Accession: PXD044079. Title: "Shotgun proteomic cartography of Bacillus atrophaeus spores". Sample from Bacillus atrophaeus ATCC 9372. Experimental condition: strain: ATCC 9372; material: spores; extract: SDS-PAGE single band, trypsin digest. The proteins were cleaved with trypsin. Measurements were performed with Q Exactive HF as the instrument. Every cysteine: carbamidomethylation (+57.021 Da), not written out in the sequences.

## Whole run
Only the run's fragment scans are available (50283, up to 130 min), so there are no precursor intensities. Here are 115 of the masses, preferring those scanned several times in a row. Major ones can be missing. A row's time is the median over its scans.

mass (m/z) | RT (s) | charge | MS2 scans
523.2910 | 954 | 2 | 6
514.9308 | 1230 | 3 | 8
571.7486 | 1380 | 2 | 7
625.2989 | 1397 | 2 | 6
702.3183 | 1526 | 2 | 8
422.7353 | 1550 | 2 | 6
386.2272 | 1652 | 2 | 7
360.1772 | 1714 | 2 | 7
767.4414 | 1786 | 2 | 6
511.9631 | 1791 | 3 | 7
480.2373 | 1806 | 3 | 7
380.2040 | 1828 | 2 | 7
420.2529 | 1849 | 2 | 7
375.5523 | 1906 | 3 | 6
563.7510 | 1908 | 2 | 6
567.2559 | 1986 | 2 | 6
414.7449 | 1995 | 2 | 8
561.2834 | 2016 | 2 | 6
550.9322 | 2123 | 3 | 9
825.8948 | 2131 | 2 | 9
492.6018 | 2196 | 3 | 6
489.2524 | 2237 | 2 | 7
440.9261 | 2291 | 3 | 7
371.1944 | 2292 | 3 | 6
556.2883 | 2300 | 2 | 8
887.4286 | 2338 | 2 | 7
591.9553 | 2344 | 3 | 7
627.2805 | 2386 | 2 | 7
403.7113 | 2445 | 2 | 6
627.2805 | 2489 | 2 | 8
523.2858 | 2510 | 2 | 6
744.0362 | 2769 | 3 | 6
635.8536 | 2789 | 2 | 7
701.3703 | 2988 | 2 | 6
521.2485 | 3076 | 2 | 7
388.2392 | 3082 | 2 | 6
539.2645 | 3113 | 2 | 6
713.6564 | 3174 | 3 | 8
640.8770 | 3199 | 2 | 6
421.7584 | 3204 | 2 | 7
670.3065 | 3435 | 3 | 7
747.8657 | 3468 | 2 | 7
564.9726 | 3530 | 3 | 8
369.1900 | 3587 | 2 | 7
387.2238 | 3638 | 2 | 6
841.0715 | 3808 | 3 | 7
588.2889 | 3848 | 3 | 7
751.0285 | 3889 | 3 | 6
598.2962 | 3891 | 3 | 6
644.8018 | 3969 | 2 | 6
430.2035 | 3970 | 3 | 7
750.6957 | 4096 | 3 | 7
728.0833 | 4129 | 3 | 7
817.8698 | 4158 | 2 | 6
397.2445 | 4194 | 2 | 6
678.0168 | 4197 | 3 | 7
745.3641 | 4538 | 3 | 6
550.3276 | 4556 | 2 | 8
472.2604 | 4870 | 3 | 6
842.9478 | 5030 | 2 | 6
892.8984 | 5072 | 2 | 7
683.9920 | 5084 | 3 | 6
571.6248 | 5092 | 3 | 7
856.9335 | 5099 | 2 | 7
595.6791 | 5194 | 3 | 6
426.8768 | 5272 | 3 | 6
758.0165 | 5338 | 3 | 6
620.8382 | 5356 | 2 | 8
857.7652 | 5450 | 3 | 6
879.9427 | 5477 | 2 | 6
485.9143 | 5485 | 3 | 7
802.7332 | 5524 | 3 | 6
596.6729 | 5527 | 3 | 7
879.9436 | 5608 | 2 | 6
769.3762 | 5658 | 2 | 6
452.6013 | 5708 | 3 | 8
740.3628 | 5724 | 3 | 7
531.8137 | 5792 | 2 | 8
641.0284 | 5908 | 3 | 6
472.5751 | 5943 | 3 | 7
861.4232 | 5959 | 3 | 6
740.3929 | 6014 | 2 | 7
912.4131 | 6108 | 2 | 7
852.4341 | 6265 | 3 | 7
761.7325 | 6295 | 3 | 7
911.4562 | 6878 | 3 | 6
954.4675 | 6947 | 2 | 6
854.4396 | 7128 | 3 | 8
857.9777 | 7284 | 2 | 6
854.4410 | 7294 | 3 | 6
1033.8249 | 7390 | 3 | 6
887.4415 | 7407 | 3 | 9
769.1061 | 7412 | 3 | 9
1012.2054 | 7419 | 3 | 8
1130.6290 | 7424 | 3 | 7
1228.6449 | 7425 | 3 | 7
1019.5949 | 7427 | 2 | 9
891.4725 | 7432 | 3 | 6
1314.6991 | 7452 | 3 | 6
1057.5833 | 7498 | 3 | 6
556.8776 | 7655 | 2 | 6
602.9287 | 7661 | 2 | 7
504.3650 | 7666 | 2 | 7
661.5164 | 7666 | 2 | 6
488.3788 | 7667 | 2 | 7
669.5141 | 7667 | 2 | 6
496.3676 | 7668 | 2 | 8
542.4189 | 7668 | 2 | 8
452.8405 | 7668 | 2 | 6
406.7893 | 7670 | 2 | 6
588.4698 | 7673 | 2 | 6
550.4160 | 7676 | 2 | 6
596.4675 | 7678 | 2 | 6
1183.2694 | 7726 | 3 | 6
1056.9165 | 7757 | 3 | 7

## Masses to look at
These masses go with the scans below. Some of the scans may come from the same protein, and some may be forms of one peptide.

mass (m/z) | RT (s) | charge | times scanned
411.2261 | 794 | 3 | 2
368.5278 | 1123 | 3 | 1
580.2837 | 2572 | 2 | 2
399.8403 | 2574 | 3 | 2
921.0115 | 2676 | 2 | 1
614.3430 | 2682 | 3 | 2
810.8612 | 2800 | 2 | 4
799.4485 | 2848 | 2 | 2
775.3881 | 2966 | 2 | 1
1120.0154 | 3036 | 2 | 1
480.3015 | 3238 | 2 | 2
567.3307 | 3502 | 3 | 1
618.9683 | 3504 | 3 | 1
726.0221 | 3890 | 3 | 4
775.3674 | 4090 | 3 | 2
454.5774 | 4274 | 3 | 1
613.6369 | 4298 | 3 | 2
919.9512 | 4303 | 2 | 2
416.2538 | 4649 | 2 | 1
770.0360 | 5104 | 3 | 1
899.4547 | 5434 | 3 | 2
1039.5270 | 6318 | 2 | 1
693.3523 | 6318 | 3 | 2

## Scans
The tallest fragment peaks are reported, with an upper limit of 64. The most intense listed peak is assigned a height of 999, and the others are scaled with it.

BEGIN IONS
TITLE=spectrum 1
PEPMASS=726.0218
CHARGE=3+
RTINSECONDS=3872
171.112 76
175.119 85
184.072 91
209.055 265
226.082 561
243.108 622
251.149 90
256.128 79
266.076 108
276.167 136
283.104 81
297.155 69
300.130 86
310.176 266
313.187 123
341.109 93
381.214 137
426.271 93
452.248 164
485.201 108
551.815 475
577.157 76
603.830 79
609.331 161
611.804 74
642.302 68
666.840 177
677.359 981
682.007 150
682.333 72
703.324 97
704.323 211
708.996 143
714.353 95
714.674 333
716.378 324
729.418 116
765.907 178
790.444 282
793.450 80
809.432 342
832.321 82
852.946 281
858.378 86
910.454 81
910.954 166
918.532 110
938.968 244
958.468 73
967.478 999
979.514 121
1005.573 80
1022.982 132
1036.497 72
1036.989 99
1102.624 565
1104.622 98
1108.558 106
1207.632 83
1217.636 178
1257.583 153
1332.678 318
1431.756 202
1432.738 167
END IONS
Potential peptides:
* NQGGDSSVVDDPSKLPQAAYK, high
Labelled peaks: 967.478 (y19++); 677.359 (y6); 243.108 (b2); 1102.624 (y10); 226.082 (b2-NH3); 551.815 (y10++); 809.432 (y15++); 716.378 (y13++); 1332.678 (y12); 790.444 (y7); 852.946 (y16++); 310.176 (y2); 938.968 (y18++); 1431.756 (y13); 765.907 (y14++); 1217.636 (y11); 666.840 (y12++); 910.954 (y17++ isotope); 452.248 (y4); 609.331 (y11++); 381.214 (y3); 1022.982 (y20-NH3++); 313.187 (int(PSK)); 918.532 (y8); 426.271 (int(PSKL)); 300.130 (b3); 283.104 (b3-NH3); 910.454 (y17++); 1005.573 (y9); 958.468 (y19-H2O++); 297.155 (int(PQA))

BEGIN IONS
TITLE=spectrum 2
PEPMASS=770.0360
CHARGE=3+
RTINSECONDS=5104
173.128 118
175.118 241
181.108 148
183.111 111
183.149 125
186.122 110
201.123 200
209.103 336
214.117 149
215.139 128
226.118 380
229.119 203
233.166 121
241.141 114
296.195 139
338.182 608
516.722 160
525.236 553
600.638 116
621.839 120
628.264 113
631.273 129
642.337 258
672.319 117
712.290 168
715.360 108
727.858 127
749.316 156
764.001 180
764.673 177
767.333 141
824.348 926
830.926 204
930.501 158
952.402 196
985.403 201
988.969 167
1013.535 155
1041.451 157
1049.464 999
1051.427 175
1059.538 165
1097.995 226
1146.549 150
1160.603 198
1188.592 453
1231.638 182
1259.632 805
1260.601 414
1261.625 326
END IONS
Potential peptides:
* ISLSMRELEEAPQGGQEDYR, high
Labelled peaks: 1049.464 (y9); 824.348 (y7); 1259.632 (b11); 338.182 (y2); 525.236 (y9++); 1188.592 (b10); 226.118 (int(PQ)); 175.118 (y1); 1097.995 (y19++); 201.123 (b2); 1160.603 (a10); 952.402 (y8); 1231.638 (a11); 1059.538 (b9); 516.722 (y9-NH3++); 930.501 (b8); 749.316 (y6-H2O); 767.333 (y6); 296.195 (b3-H2O); 173.128 (a2); 183.111 (b2-H2O)

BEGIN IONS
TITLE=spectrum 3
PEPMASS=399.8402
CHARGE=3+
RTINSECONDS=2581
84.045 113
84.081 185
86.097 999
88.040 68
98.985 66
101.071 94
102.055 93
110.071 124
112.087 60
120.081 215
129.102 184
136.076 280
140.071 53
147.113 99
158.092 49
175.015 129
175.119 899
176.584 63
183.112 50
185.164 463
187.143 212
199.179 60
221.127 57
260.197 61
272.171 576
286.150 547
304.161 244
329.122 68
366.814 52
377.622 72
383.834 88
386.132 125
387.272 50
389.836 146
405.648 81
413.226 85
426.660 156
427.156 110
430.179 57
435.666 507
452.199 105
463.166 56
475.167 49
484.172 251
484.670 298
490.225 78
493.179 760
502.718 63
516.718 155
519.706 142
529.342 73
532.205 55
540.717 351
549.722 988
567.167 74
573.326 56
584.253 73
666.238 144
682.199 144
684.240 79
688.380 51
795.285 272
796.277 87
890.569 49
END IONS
Potential peptides:
* VLDVNEGEER + a calcium ion in place of two protons (+37.947 Da) (site open), fairly high
Labelled peaks: 86.097 (L/I immonium); 549.722 (y9++); 175.119 (y1); 493.179 (y8++); 286.150 (y2-H2O); 435.666 (y7++); 185.164 (a2); 540.717 (y9-H2O++); 484.670 (y8-NH3++); 484.172 (y8-H2O++); 304.161 (y2); 426.660 (y7-H2O++); 386.132 (y6++); 84.045 (E-H2O immonium); 427.156 (y7-NH3++); 102.055 (E immonium); 490.225 (y4); 377.622 (y6-NH3++); 329.122 (y8+++); 88.040 (D immonium); 112.087 (R-NH3 immonium); 158.092 (y1-NH3)

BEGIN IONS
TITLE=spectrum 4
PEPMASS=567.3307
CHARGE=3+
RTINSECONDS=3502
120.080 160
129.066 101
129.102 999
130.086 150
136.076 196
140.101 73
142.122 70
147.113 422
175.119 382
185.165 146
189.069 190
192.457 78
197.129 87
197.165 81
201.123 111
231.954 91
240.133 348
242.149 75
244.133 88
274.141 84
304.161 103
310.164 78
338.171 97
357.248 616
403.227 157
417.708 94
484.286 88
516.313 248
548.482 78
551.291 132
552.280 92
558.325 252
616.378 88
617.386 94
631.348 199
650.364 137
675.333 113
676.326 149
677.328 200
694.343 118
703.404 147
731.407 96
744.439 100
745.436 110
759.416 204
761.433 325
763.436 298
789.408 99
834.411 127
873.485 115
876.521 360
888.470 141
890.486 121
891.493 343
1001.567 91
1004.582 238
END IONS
Potential peptides: no confident match

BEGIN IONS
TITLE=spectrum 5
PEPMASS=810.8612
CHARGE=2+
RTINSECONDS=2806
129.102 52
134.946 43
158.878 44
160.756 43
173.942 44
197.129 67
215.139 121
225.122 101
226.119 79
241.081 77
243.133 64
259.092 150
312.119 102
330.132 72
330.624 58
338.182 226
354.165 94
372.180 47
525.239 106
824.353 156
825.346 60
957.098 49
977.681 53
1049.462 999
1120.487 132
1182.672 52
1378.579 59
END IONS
Relative to scan 2, the neutral mass is about 687.38 Da lighter. Shared peaks include scan 2's y2, y7, y9 and y9++.
Potential peptides:
* ELEEAPQGGQEDYR, fairly high
Labelled peaks: 1049.462 (y9); 338.182 (y2); 824.353 (y7); 259.092 (int(EE)); 1120.487 (y10); 215.139 (a2); 525.239 (y9++); 312.119 (int(EEA-H2O)); 225.122 (b2-H2O); 354.165 (b3-H2O); 226.119 (int(PQ)); 241.081 (int(EE-H2O)); 330.132 (int(EEA)); 243.133 (b2); 1378.579 (y12); 372.180 (b3)

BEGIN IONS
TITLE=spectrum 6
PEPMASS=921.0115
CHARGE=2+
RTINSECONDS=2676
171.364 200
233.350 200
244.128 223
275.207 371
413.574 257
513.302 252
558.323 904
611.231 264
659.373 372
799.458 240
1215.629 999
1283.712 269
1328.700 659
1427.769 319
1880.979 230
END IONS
Potential peptides:
* DKVAVIGQSGNLTPADKK, fairly high
Labelled peaks: 1215.629 (y12); 558.323 (y5); 1328.700 (y13); 659.373 (y6); 275.207 (y2); 1427.769 (y14); 1283.712 (b13); 513.302 (b5); 799.458 (y16++); 244.128 (b2)

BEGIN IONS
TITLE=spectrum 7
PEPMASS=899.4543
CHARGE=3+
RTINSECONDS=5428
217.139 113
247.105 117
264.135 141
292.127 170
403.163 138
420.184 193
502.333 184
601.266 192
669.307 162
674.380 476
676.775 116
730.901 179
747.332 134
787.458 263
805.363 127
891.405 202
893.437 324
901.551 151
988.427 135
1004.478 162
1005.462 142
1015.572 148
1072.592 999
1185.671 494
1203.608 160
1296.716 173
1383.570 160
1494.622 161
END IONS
Potential peptides:
* QYQAKEEQSSGFQLGDLIGDKLNK, fairly high
Labelled peaks: 1072.592 (y10); 1185.671 (y11); 674.380 (y6); 893.437 (precursor-H2O+++); 787.458 (y7); 420.184 (b3); 502.333 (y4); 730.901 (y13++); 1296.716 (y12-NH3); 292.127 (b2); 1494.622 (b13-NH3); 1015.572 (y9); 1005.462 (b8); 264.135 (a2); 403.163 (b3-NH3); 988.427 (b8-NH3); 747.332 (b13-H2O++)

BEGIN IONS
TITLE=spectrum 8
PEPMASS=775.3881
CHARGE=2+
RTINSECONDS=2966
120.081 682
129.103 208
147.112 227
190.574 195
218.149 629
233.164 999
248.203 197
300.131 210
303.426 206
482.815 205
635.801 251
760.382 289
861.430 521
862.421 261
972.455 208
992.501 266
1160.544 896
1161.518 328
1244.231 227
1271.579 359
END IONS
Potential peptides: none found

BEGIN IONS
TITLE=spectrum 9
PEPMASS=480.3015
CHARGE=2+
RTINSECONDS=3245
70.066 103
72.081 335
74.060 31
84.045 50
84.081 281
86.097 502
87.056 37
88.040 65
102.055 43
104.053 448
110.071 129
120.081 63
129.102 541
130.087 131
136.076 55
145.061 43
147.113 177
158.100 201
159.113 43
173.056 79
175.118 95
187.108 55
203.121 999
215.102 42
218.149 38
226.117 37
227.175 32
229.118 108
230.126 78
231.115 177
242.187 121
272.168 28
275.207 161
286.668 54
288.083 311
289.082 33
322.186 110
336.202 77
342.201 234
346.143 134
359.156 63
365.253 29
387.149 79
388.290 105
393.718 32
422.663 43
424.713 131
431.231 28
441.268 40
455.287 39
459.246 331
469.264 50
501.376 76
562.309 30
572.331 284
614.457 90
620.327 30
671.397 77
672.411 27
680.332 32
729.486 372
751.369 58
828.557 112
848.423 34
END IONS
Potential peptides:
* MVDIIIKK, high
Labelled peaks: 203.121 (a2); 129.102 (y1-H2O); 86.097 (L/I immonium); 104.053 (M immonium); 729.486 (y6); 72.081 (V immonium); 84.081 (K-NH3 immonium); 342.201 (int(DII)); 147.113 (y1); 231.115 (b2); 275.207 (y2); 346.143 (b3); 130.087 (y1-NH3); 242.187 (int(IK)); 828.557 (y7); 229.118 (int(DI)); 388.290 (y3); 614.457 (y5); 501.376 (y4); 88.040 (D immonium); 187.108 (int(VD-CO)); 215.102 (int(VD)); 441.268 (int(VDII)); 455.287 (int(DIII)); 227.175 (int(II)); 365.253 (y6++)
Likely also present: DGDVIHFR, 2+, precursor 479.74. Ions: 173.056 (b2); 175.118 (y1); 288.083 (b3); 322.186 (y2); 387.149 (b4); 459.246 (y3); 572.331 (y4); 671.397 (y5)

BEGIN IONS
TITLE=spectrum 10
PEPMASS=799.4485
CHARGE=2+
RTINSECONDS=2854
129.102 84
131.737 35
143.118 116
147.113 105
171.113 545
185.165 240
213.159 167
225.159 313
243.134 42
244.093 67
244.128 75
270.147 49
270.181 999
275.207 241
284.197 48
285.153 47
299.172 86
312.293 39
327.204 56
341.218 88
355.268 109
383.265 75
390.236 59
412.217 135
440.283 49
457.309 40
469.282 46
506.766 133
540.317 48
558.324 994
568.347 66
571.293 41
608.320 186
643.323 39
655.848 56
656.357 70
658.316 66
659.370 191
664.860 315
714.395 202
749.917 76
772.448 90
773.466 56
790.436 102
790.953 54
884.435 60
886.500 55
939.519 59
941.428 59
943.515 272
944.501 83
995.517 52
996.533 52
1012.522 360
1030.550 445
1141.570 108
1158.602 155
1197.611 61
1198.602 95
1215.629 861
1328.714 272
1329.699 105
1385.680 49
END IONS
Compared with scan 6, this peptide measures about 243.13 Da lighter. Recurring here: that scan's y2, y5, y6, y12 and y13. Moved by the same mass: scan 6's b5 to 270.181 (b3 here).
Potential peptides:
* VAVIGQSGNLTPADKK, high
Labelled peaks: 270.181 (b3); 558.324 (y5); 1215.629 (y12); 171.113 (b2); 1030.550 (y10); 664.860 (y13++); 943.515 (y9); 1328.714 (y13); 275.207 (y2); 185.165 (int(VI-CO)); 714.395 (y14++); 659.370 (y6); 608.320 (y12++); 213.159 (int(VI)); 1158.602 (y11); 412.217 (int(PADK)); 143.118 (a2); 355.268 (a4); 147.113 (y1); 790.436 (precursor-H2O++); 1198.602 (y12-NH3); 772.448 (y7); 341.218 (int(AVIG)); 299.172 (int(IGQ)); 129.102 (y1-H2O); 749.917 (y15++); 244.128 (int(DK)); 383.265 (b4); 568.347 (b6); 1197.611 (y12-H2O); 939.519 (b10); 390.236 (y3); 886.500 (y8); 440.283 (b5); 284.197 (int(AVI)); 540.317 (y5-H2O); 285.153 (int(GNL)); 571.293 (y11-NH3++)

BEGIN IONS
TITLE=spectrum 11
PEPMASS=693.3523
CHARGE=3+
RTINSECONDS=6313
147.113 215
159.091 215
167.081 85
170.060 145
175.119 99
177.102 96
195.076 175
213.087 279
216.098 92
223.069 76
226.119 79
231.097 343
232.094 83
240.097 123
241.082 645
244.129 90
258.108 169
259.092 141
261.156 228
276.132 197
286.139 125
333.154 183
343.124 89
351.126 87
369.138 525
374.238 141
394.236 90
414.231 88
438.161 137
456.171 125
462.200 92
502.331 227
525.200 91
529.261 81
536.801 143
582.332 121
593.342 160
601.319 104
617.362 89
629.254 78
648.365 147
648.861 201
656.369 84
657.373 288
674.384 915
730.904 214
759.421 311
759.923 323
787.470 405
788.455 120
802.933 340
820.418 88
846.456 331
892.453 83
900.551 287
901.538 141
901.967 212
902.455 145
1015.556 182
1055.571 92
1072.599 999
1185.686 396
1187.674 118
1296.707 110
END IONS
Relative to scan 7, this peptide measures about 618.31 Da lighter. Shared peaks include that scan's y4, y6, y7, y10, y11 and y13++.
Potential peptides:
* EEQSSGFQLGDLIGDKLNK, high
Labelled peaks: 1072.599 (y10); 674.384 (y6); 241.082 (b2-H2O); 369.138 (b3-H2O); 787.470 (y7); 1185.686 (y11); 231.097 (a2); 802.933 (y15++); 846.456 (y16++); 759.923 (y14++ isotope); 759.421 (y14++); 657.373 (y12++); 900.551 (y8); 261.156 (y2); 502.331 (y4); 147.113 (y1); 730.904 (y13++); 901.967 (y17-NH3++); 648.861 (y12-NH3++); 276.132 (int(FQ)); 333.154 (int(GFQ)); 258.108 (int(EQ)); 593.342 (y11++); 648.365 (y12-H2O++); 536.801 (y10++); 259.092 (b2); 374.238 (y3); 286.139 (int(LGD)); 456.171 (b4-H2O); 240.097 (int(EQ-H2O)); 1296.707 (y12-NH3); 216.098 (int(QS)); 1055.571 (y10-NH3); 244.129 (y2-NH3); 394.236 (y7++); 617.362 (y5); 414.231 (int(IGDK)); 656.369 (y6-H2O); 232.094 (int(SSG))

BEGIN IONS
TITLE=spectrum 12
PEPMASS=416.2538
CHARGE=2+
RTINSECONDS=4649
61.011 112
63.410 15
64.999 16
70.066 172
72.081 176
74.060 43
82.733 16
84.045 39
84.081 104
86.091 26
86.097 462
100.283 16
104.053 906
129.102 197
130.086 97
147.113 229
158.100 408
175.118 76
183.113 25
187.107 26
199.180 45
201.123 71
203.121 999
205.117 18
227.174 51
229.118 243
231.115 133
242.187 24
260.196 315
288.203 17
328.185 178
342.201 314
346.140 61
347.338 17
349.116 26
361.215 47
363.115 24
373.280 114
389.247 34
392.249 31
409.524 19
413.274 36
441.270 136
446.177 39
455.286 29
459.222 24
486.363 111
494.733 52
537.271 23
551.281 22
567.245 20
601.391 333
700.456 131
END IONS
Relative to scan 9, the neutral mass is about 128.10 Da lighter. Recurring here: that scan's b2, b3 and y1. Moved by the same mass: scan 9's y3 to 260.196 (y2 here), y4 to 373.280 (y3 here), y5 to 486.363 (y4 here), y6 to 601.391 (y5 here), y7 to 700.456 (y6 here).
Potential peptides:
* MVDIIIK, high
Labelled peaks: 203.121 (a2); 104.053 (M immonium); 86.097 (L/I immonium); 601.391 (y5); 260.196 (y2); 342.201 (int(DII)); 229.118 (int(DI)); 147.113 (y1); 129.102 (y1-H2O); 328.185 (int(VDI)); 72.081 (V immonium); 441.270 (int(VDII)); 231.115 (b2); 700.456 (y6); 373.280 (y3); 486.363 (y4); 84.081 (K-NH3 immonium); 130.086 (y1-NH3); 201.123 (int(DI-CO)); 346.140 (b3); 227.174 (int(II)); 199.180 (int(II-CO)); 455.286 (int(DIII)); 242.187 (y2-H2O); 459.222 (b4)

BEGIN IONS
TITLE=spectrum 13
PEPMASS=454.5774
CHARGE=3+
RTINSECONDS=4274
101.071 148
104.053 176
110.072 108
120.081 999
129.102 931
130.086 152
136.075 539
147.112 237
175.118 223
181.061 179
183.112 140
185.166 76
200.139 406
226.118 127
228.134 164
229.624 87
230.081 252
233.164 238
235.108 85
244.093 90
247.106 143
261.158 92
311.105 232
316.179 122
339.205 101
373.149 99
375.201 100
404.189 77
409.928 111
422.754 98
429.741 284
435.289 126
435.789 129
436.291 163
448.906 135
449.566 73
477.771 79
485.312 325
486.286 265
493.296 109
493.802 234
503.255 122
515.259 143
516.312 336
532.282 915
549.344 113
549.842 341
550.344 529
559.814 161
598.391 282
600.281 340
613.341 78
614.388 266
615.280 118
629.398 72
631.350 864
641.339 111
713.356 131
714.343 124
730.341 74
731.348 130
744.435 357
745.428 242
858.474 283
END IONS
Potential peptides:
* QDFINLVNRDK, high
Labelled peaks: 120.081 (F immonium); 129.102 (y1-H2O); 532.282 (y4); 631.350 (y5); 200.139 (int(IN-CO)); 744.435 (y6); 600.281 (b5-H2O); 429.741 (y7++); 858.474 (y7); 486.286 (y8++); 233.164 (int(FI-CO)); 147.112 (y1); 228.134 (int(IN)); 559.814 (y9++); 130.086 (y1-NH3); 101.071 (a1); 515.259 (y4-NH3); 448.906 (precursor-NH3+++); 713.356 (b6-H2O); 714.343 (b6-NH3); 316.179 (y5++); 375.201 (int(FIN)); 373.149 (b3-H2O); 261.158 (int(FI)); 244.093 (b2); 477.771 (y8-NH3++); 613.341 (y5-H2O)

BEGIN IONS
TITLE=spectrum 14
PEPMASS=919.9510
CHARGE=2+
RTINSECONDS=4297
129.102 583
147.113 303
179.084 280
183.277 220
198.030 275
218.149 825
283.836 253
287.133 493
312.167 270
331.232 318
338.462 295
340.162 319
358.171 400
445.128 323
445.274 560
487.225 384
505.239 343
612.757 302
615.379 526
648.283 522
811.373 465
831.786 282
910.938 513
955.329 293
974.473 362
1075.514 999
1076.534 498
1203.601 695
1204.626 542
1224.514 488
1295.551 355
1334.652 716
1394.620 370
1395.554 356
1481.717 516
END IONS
Potential peptides:
* TGAGAFMKTDEDAVNLAK, high
Labelled peaks: 1075.514 (y10); 218.149 (y2); 1334.652 (y12); 1203.601 (y11); 129.102 (y1-H2O); 445.274 (y4); 615.379 (y6); 648.283 (b13++); 1481.717 (y13); 910.938 (precursor-H2O++); 287.133 (b4); 1224.514 (b12); 811.373 (b16++); 358.171 (b5); 487.225 (b6-H2O); 1394.620 (b14); 974.473 (y9); 1295.551 (b13); 505.239 (b6); 340.162 (b5-H2O); 331.232 (y3); 147.113 (y1); 612.757 (b12++)

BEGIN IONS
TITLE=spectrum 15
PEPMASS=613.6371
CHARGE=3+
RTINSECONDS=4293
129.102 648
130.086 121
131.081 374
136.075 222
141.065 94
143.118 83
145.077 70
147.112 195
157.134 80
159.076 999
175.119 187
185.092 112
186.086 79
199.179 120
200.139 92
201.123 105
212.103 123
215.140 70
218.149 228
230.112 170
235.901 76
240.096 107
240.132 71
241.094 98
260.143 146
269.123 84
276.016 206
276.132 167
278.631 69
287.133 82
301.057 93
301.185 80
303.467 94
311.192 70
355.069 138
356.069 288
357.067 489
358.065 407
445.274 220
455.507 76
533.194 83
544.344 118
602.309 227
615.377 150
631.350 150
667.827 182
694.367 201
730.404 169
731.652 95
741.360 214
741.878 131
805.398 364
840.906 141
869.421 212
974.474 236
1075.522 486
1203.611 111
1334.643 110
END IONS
Same neutral mass as scan 14, in a different charge state and at about the same time. The peaks in common include scan 14's y1, y2, y4, y6, y9, y10, y11 and y12.
Potential peptides:
* TGAGAFMKTDEDAVNLAK, high
Labelled peaks: 159.076 (b2); 129.102 (y1-H2O); 1075.522 (y10); 131.081 (a2); 805.398 (y15++); 974.474 (y9); 218.149 (y2); 602.309 (y11++); 445.274 (y4); 741.360 (y13++); 869.421 (y17++); 147.112 (y1); 667.827 (y12++); 230.112 (b3); 730.404 (y7); 276.132 (int(GAF)); 615.377 (y6); 840.906 (y16++); 212.103 (b3-H2O); 130.086 (y1-NH3); 544.344 (y5); 1203.611 (y11); 1334.643 (y12); 201.123 (y2-NH3); 141.065 (b2-H2O); 200.139 (y2-H2O); 269.123 (b4-H2O); 287.133 (b4); 186.086 (int(GAG))

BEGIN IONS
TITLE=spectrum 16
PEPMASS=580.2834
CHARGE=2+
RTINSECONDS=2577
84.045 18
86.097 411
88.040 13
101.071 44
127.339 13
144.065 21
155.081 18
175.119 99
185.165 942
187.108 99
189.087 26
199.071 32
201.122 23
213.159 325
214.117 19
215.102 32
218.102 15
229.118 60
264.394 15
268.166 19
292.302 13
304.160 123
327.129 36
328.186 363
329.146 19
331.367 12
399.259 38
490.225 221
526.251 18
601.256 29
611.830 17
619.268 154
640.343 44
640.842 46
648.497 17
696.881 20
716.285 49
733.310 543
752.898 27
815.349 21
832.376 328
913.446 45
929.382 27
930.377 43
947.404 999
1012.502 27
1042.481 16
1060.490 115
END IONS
Relative to scan 3, the neutral mass is about 37.95 Da lighter. Recurring here: scan 3's y1, y2 and y4.
Potential peptides:
* VLDVNEGEER, high
Labelled peaks: 947.404 (y8); 185.165 (a2); 733.310 (y6); 86.097 (L/I immonium); 328.186 (b3); 832.376 (y7); 213.159 (b2); 490.225 (y4); 619.268 (y5); 304.160 (y2); 1060.490 (y9); 187.108 (int(DV-CO)); 175.119 (y1); 229.118 (int(LD)); 716.285 (y6-NH3); 930.377 (y8-NH3); 215.102 (int(DV)); 601.256 (y5-H2O); 201.122 (int(LD-CO)); 815.349 (y7-NH3); 214.117 (int(VN)); 329.146 (int(DVN)); 84.045 (E-H2O immonium); 1042.481 (y9-H2O); 88.040 (D immonium)

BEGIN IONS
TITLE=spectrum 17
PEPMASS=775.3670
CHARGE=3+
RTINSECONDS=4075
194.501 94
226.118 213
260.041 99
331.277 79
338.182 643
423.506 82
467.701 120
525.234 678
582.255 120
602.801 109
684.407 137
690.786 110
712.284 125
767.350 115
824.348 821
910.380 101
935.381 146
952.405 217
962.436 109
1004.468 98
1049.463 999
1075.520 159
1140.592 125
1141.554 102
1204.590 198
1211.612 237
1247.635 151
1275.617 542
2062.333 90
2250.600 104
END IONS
Against scan 2, the neutral mass is about 15.99 Da heavier. Shared peaks include scan 2's y2, y7, y8, y9 and y9++. Moved by the same mass: scan 2's b10 to 1204.590, b11 to 1275.617.
Potential peptides:
* ISLSM[Oxidation]RELEEAPQGGQEDYR, fairly high
Labelled peaks: 1049.463 (y9); 824.348 (y7); 525.234 (y9++); 338.182 (y2); 1275.617 (b11); 952.405 (y8); 226.118 (int(PQ)); 1204.590 (b10); 1247.635 (a11); 935.381 (y8-NH3); 1140.592 (b10-CH4SO); 582.255 (y4); 467.701 (y8-H2O++); 962.436 (y16++); 602.801 (b10++)

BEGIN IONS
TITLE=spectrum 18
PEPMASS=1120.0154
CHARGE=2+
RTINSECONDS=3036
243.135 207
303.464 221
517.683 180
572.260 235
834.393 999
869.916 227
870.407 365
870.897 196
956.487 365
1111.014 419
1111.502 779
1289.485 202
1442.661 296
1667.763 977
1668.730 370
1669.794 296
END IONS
Compared with scan 5, this peptide measures about 618.31 Da heavier. The peaks in common include scan 5's b2. Moved by the same mass, divided by the ion's charge: that scan's y2 to 956.487 (y7 here), y7 to 1442.661 (y12 here), y9 to 1667.763 (y14 here), y9++ to 834.393 (y14++ here).
Potential peptides:
* ELEEAPQGGQEDYRQYQAK, fairly high
Labelled peaks: 834.393 (y14++); 1667.763 (y14); 1111.502 (precursor-NH3++); 1111.014 (precursor-H2O++); 956.487 (y7); 1442.661 (y12); 572.260 (b5); 869.916 (y15++); 243.135 (b2)

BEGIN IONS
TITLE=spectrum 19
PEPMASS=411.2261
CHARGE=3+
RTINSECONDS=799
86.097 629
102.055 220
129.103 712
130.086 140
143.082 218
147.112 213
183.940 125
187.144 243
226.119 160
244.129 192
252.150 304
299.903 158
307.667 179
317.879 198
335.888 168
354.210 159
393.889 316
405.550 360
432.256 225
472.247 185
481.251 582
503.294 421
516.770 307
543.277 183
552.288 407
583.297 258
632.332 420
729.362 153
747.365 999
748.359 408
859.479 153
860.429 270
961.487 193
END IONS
Potential peptides:
* KAATLDEAREK, high
Labelled peaks: 747.365 (y6); 129.103 (y1-H2O); 86.097 (L/I immonium); 481.251 (y8++); 503.294 (y4); 632.332 (y5); 552.288 (y10++); 405.550 (precursor-NH3+++); 516.770 (y9++); 252.150 (y4++); 583.297 (b6-NH3); 432.256 (y3); 102.055 (E immonium); 143.082 (int(AA)); 147.112 (y1); 961.487 (y8); 244.129 (int(AAT)); 472.247 (y8-H2O++); 543.277 (b10++); 307.667 (y5-H2O++); 226.119 (int(AAT-H2O)); 354.210 (b4-H2O); 729.362 (y6-H2O); 130.086 (y1-NH3)

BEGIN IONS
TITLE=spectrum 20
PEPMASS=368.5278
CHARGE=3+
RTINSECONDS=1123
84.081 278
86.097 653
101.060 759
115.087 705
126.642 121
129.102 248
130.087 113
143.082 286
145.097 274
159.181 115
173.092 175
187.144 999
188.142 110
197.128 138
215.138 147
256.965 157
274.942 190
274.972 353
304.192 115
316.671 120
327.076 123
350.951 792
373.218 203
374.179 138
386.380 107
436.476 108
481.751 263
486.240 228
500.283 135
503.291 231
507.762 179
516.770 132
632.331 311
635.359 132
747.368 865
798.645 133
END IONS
Compared with scan 19, the neutral mass is about 128.09 Da lighter. The peaks in common include scan 19's y4, y5, y6 and y9++.
Potential peptides:
* AATLDEAREK, high
Labelled peaks: 747.368 (y6); 115.087 (a2); 86.097 (L/I immonium); 632.331 (y5); 143.082 (b2); 84.081 (K-NH3 immonium); 129.102 (y1-H2O); 503.291 (y4); 507.762 (y9-H2O++); 374.179 (y6++); 516.770 (y9++); 316.671 (y5++); 130.087 (y1-NH3)

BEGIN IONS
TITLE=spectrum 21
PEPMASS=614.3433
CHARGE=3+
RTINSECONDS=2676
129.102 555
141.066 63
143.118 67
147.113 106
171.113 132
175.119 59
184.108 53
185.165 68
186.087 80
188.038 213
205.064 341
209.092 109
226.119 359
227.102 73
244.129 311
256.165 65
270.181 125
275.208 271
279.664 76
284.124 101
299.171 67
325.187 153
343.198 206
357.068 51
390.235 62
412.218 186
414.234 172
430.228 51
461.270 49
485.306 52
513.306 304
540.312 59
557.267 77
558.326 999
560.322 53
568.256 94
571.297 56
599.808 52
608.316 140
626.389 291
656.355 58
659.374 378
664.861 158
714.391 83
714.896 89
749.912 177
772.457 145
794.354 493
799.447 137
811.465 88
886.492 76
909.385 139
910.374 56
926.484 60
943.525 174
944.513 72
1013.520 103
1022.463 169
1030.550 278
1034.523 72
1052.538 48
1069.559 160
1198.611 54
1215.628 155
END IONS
The same neutral mass as scan 6, in a different charge state and at about the same time. Recurring here: scan 6's b2, b5, y2, y5, y6, y12 and y16++.
Potential peptides:
* DKVAVIGQSGNLTPADKK, high
Labelled peaks: 558.326 (y5); 129.102 (y1-H2O); 659.374 (y6); 226.119 (b2-H2O); 244.129 (b2); 513.306 (b5); 626.389 (b6); 1030.550 (y10); 275.208 (y2); 343.198 (b3); 412.218 (int(PADK)); 749.912 (y15++); 943.525 (y9); 414.234 (b4); 1069.559 (b11); 664.861 (y13++); 1215.628 (y12); 325.187 (b3-H2O); 772.457 (y7); 608.316 (y12++); 799.447 (y16++); 171.113 (int(VA)); 270.181 (int(VAV)); 147.113 (y1); 1013.520 (y10-NH3); 284.124 (int(PAD)); 714.896 (y14++ isotope); 811.465 (b8); 714.391 (y14++); 186.087 (int(GQ)); 886.492 (y8); 279.664 (y5++); 227.102 (b2-NH3); 143.118 (int(VA-CO)); 299.171 (int(IGQ)); 390.235 (y3); 926.484 (y9-NH3); 540.312 (y5-H2O); 656.355 (y13-NH3++); 571.297 (y11-NH3++); 1198.611 (y12-NH3); 485.306 (a5); 599.808 (y12-NH3++); 461.270 (y4); 1052.538 (b11-NH3)

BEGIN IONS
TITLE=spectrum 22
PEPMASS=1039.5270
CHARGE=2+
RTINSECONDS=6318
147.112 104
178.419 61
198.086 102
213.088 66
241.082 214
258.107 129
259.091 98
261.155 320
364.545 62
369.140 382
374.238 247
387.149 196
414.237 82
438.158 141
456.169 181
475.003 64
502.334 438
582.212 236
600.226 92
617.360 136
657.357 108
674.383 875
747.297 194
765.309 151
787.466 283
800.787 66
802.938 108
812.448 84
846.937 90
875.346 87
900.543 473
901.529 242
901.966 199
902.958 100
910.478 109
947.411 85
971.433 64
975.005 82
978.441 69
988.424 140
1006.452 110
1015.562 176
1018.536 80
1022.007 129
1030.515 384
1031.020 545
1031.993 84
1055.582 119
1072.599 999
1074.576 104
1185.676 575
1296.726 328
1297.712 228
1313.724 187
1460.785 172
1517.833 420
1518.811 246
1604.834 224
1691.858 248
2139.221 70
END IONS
Same neutral mass as scan 11, at another charge and at about the same time. The peaks in common include scan 11's y4, y5, y6, y7, y8, y10, y11 and y15++.
Potential peptides:
* EEQSSGFQLGDLIGDKLNK, high
Labelled peaks: 1072.599 (y10); 674.383 (y6); 1185.676 (y11); 1031.020 (precursor-NH3++); 900.543 (y8); 502.334 (y4); 1517.833 (y14); 1030.515 (precursor-H2O++); 369.140 (b3-H2O); 1296.726 (y12-NH3); 261.155 (y2); 787.466 (y7); 374.238 (y3); 1604.834 (y15); 241.082 (b2-H2O); 901.966 (y17-NH3++); 387.149 (b3); 747.297 (b7-H2O); 1313.724 (y12); 456.169 (b4-H2O); 1015.562 (y9); 1460.785 (y13); 765.309 (b7); 988.424 (b9-H2O); 617.360 (y5); 258.107 (int(EQ)); 1055.582 (y10-NH3); 1006.452 (b9); 910.478 (y17++); 657.357 (y6-NH3); 802.938 (y15++); 147.112 (y1); 259.091 (b2); 600.226 (b6-H2O); 875.346 (b8-H2O); 975.005 (y18++); 414.237 (int(IGDK))

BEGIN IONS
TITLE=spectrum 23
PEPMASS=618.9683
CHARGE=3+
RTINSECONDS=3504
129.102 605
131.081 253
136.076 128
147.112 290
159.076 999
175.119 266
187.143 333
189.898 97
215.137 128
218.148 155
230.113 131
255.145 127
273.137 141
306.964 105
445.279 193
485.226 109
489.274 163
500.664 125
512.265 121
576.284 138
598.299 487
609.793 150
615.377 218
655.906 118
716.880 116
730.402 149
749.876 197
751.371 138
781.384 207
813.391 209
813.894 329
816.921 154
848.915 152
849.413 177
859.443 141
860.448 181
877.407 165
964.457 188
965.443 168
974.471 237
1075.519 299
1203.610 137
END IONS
Relative to scan 15, this peptide measures about 15.99 Da heavier. The peaks in common include scan 15's y1, y2, y4, y6, y7, y9, y10 and y11. Moved by the same mass, divided by the ion's charge: scan 15's y15++ to 813.391, y16++ to 848.915, y17++ to 877.407.
Potential peptides:
* TGAGAFM[Oxidation]KTDEDAVNLAK, high
Labelled peaks: 159.076 (b2); 129.102 (y1-H2O); 813.894 (y15++ isotope); 1075.519 (y10); 147.112 (y1); 131.081 (a2); 974.471 (y9); 615.377 (y6); 813.391 (y15++); 445.279 (y4); 849.413 (y16++ isotope); 877.407 (y17++); 218.148 (y2); 848.915 (y16++); 730.402 (y7); 859.443 (y8); 1203.610 (y11); 230.113 (b3)

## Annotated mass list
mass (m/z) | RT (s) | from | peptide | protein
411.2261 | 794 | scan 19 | KAATLDEAREK | Pyrimidine-nucleoside phosphorylase (A0ABM5M2R0)
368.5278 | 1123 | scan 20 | AATLDEAREK | Pyrimidine-nucleoside phosphorylase (A0ABM5M2R0)
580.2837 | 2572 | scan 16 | VLDVNEGEER | rpsA
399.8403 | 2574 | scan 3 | VLDVNEGEER with a calcium ion in place of two protons (+37.947 Da); the site is not settled | rpsA
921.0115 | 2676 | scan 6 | DKVAVIGQSGNLTPADKK | Pyrimidine-nucleoside phosphorylase (A0ABM5M2R0)
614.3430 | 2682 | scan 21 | DKVAVIGQSGNLTPADKK | Pyrimidine-nucleoside phosphorylase (A0ABM5M2R0)
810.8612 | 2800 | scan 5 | ELEEAPQGGQEDYR | rpsA
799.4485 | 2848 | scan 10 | VAVIGQSGNLTPADKK | Pyrimidine-nucleoside phosphorylase (A0ABM5M2R0)
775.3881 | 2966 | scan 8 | unknown | -
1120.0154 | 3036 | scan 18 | ELEEAPQGGQEDYRQYQAK | rpsA
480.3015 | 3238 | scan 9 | MVDIIIKK | Pyrimidine-nucleoside phosphorylase (A0ABM5M2R0)
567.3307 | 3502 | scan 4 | unknown | -
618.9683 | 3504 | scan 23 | TGAGAFM[Oxidation]KTDEDAVNLAK | Pyrimidine-nucleoside phosphorylase (A0ABM5M2R0)
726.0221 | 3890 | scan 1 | NQGGDSSVVDDPSKLPQAAYK | Pyrimidine-nucleoside phosphorylase (A0ABM5M2R0)
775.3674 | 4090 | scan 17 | ISLSM[Oxidation]RELEEAPQGGQEDYR | rpsA
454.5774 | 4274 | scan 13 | QDFINLVNRDK | Pyrimidine-nucleoside phosphorylase (A0ABM5M2R0)
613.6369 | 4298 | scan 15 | TGAGAFMKTDEDAVNLAK | Pyrimidine-nucleoside phosphorylase (A0ABM5M2R0)
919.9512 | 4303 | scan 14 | TGAGAFMKTDEDAVNLAK | Pyrimidine-nucleoside phosphorylase (A0ABM5M2R0)
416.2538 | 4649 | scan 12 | MVDIIIK | Pyrimidine-nucleoside phosphorylase (A0ABM5M2R0)
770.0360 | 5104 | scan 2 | ISLSMRELEEAPQGGQEDYR | rpsA
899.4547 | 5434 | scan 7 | QYQAKEEQSSGFQLGDLIGDKLNK | rpsA
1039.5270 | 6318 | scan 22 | EEQSSGFQLGDLIGDKLNK | rpsA
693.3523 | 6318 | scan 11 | EEQSSGFQLGDLIGDKLNK | rpsA

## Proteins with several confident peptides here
- Scans 1, 6, 9, 10, 12, 13, 14, 15, 19, 20, 21 and 23: 9 peptides of Pyrimidine-nucleoside phosphorylase (BATR1942_17740, A0ABM5M2R0). These scans cover residues 3-10, 137-163, 202-219, 285-295 and 315-335 of its 433 residues.
- Scans 2, 3, 5, 7, 11, 16, 17, 18 and 22: 6 peptides of 30S ribosomal protein S1 (rpsA, A0ABN3ZBF6). These scans cover residues 327-380 of its 382 residues.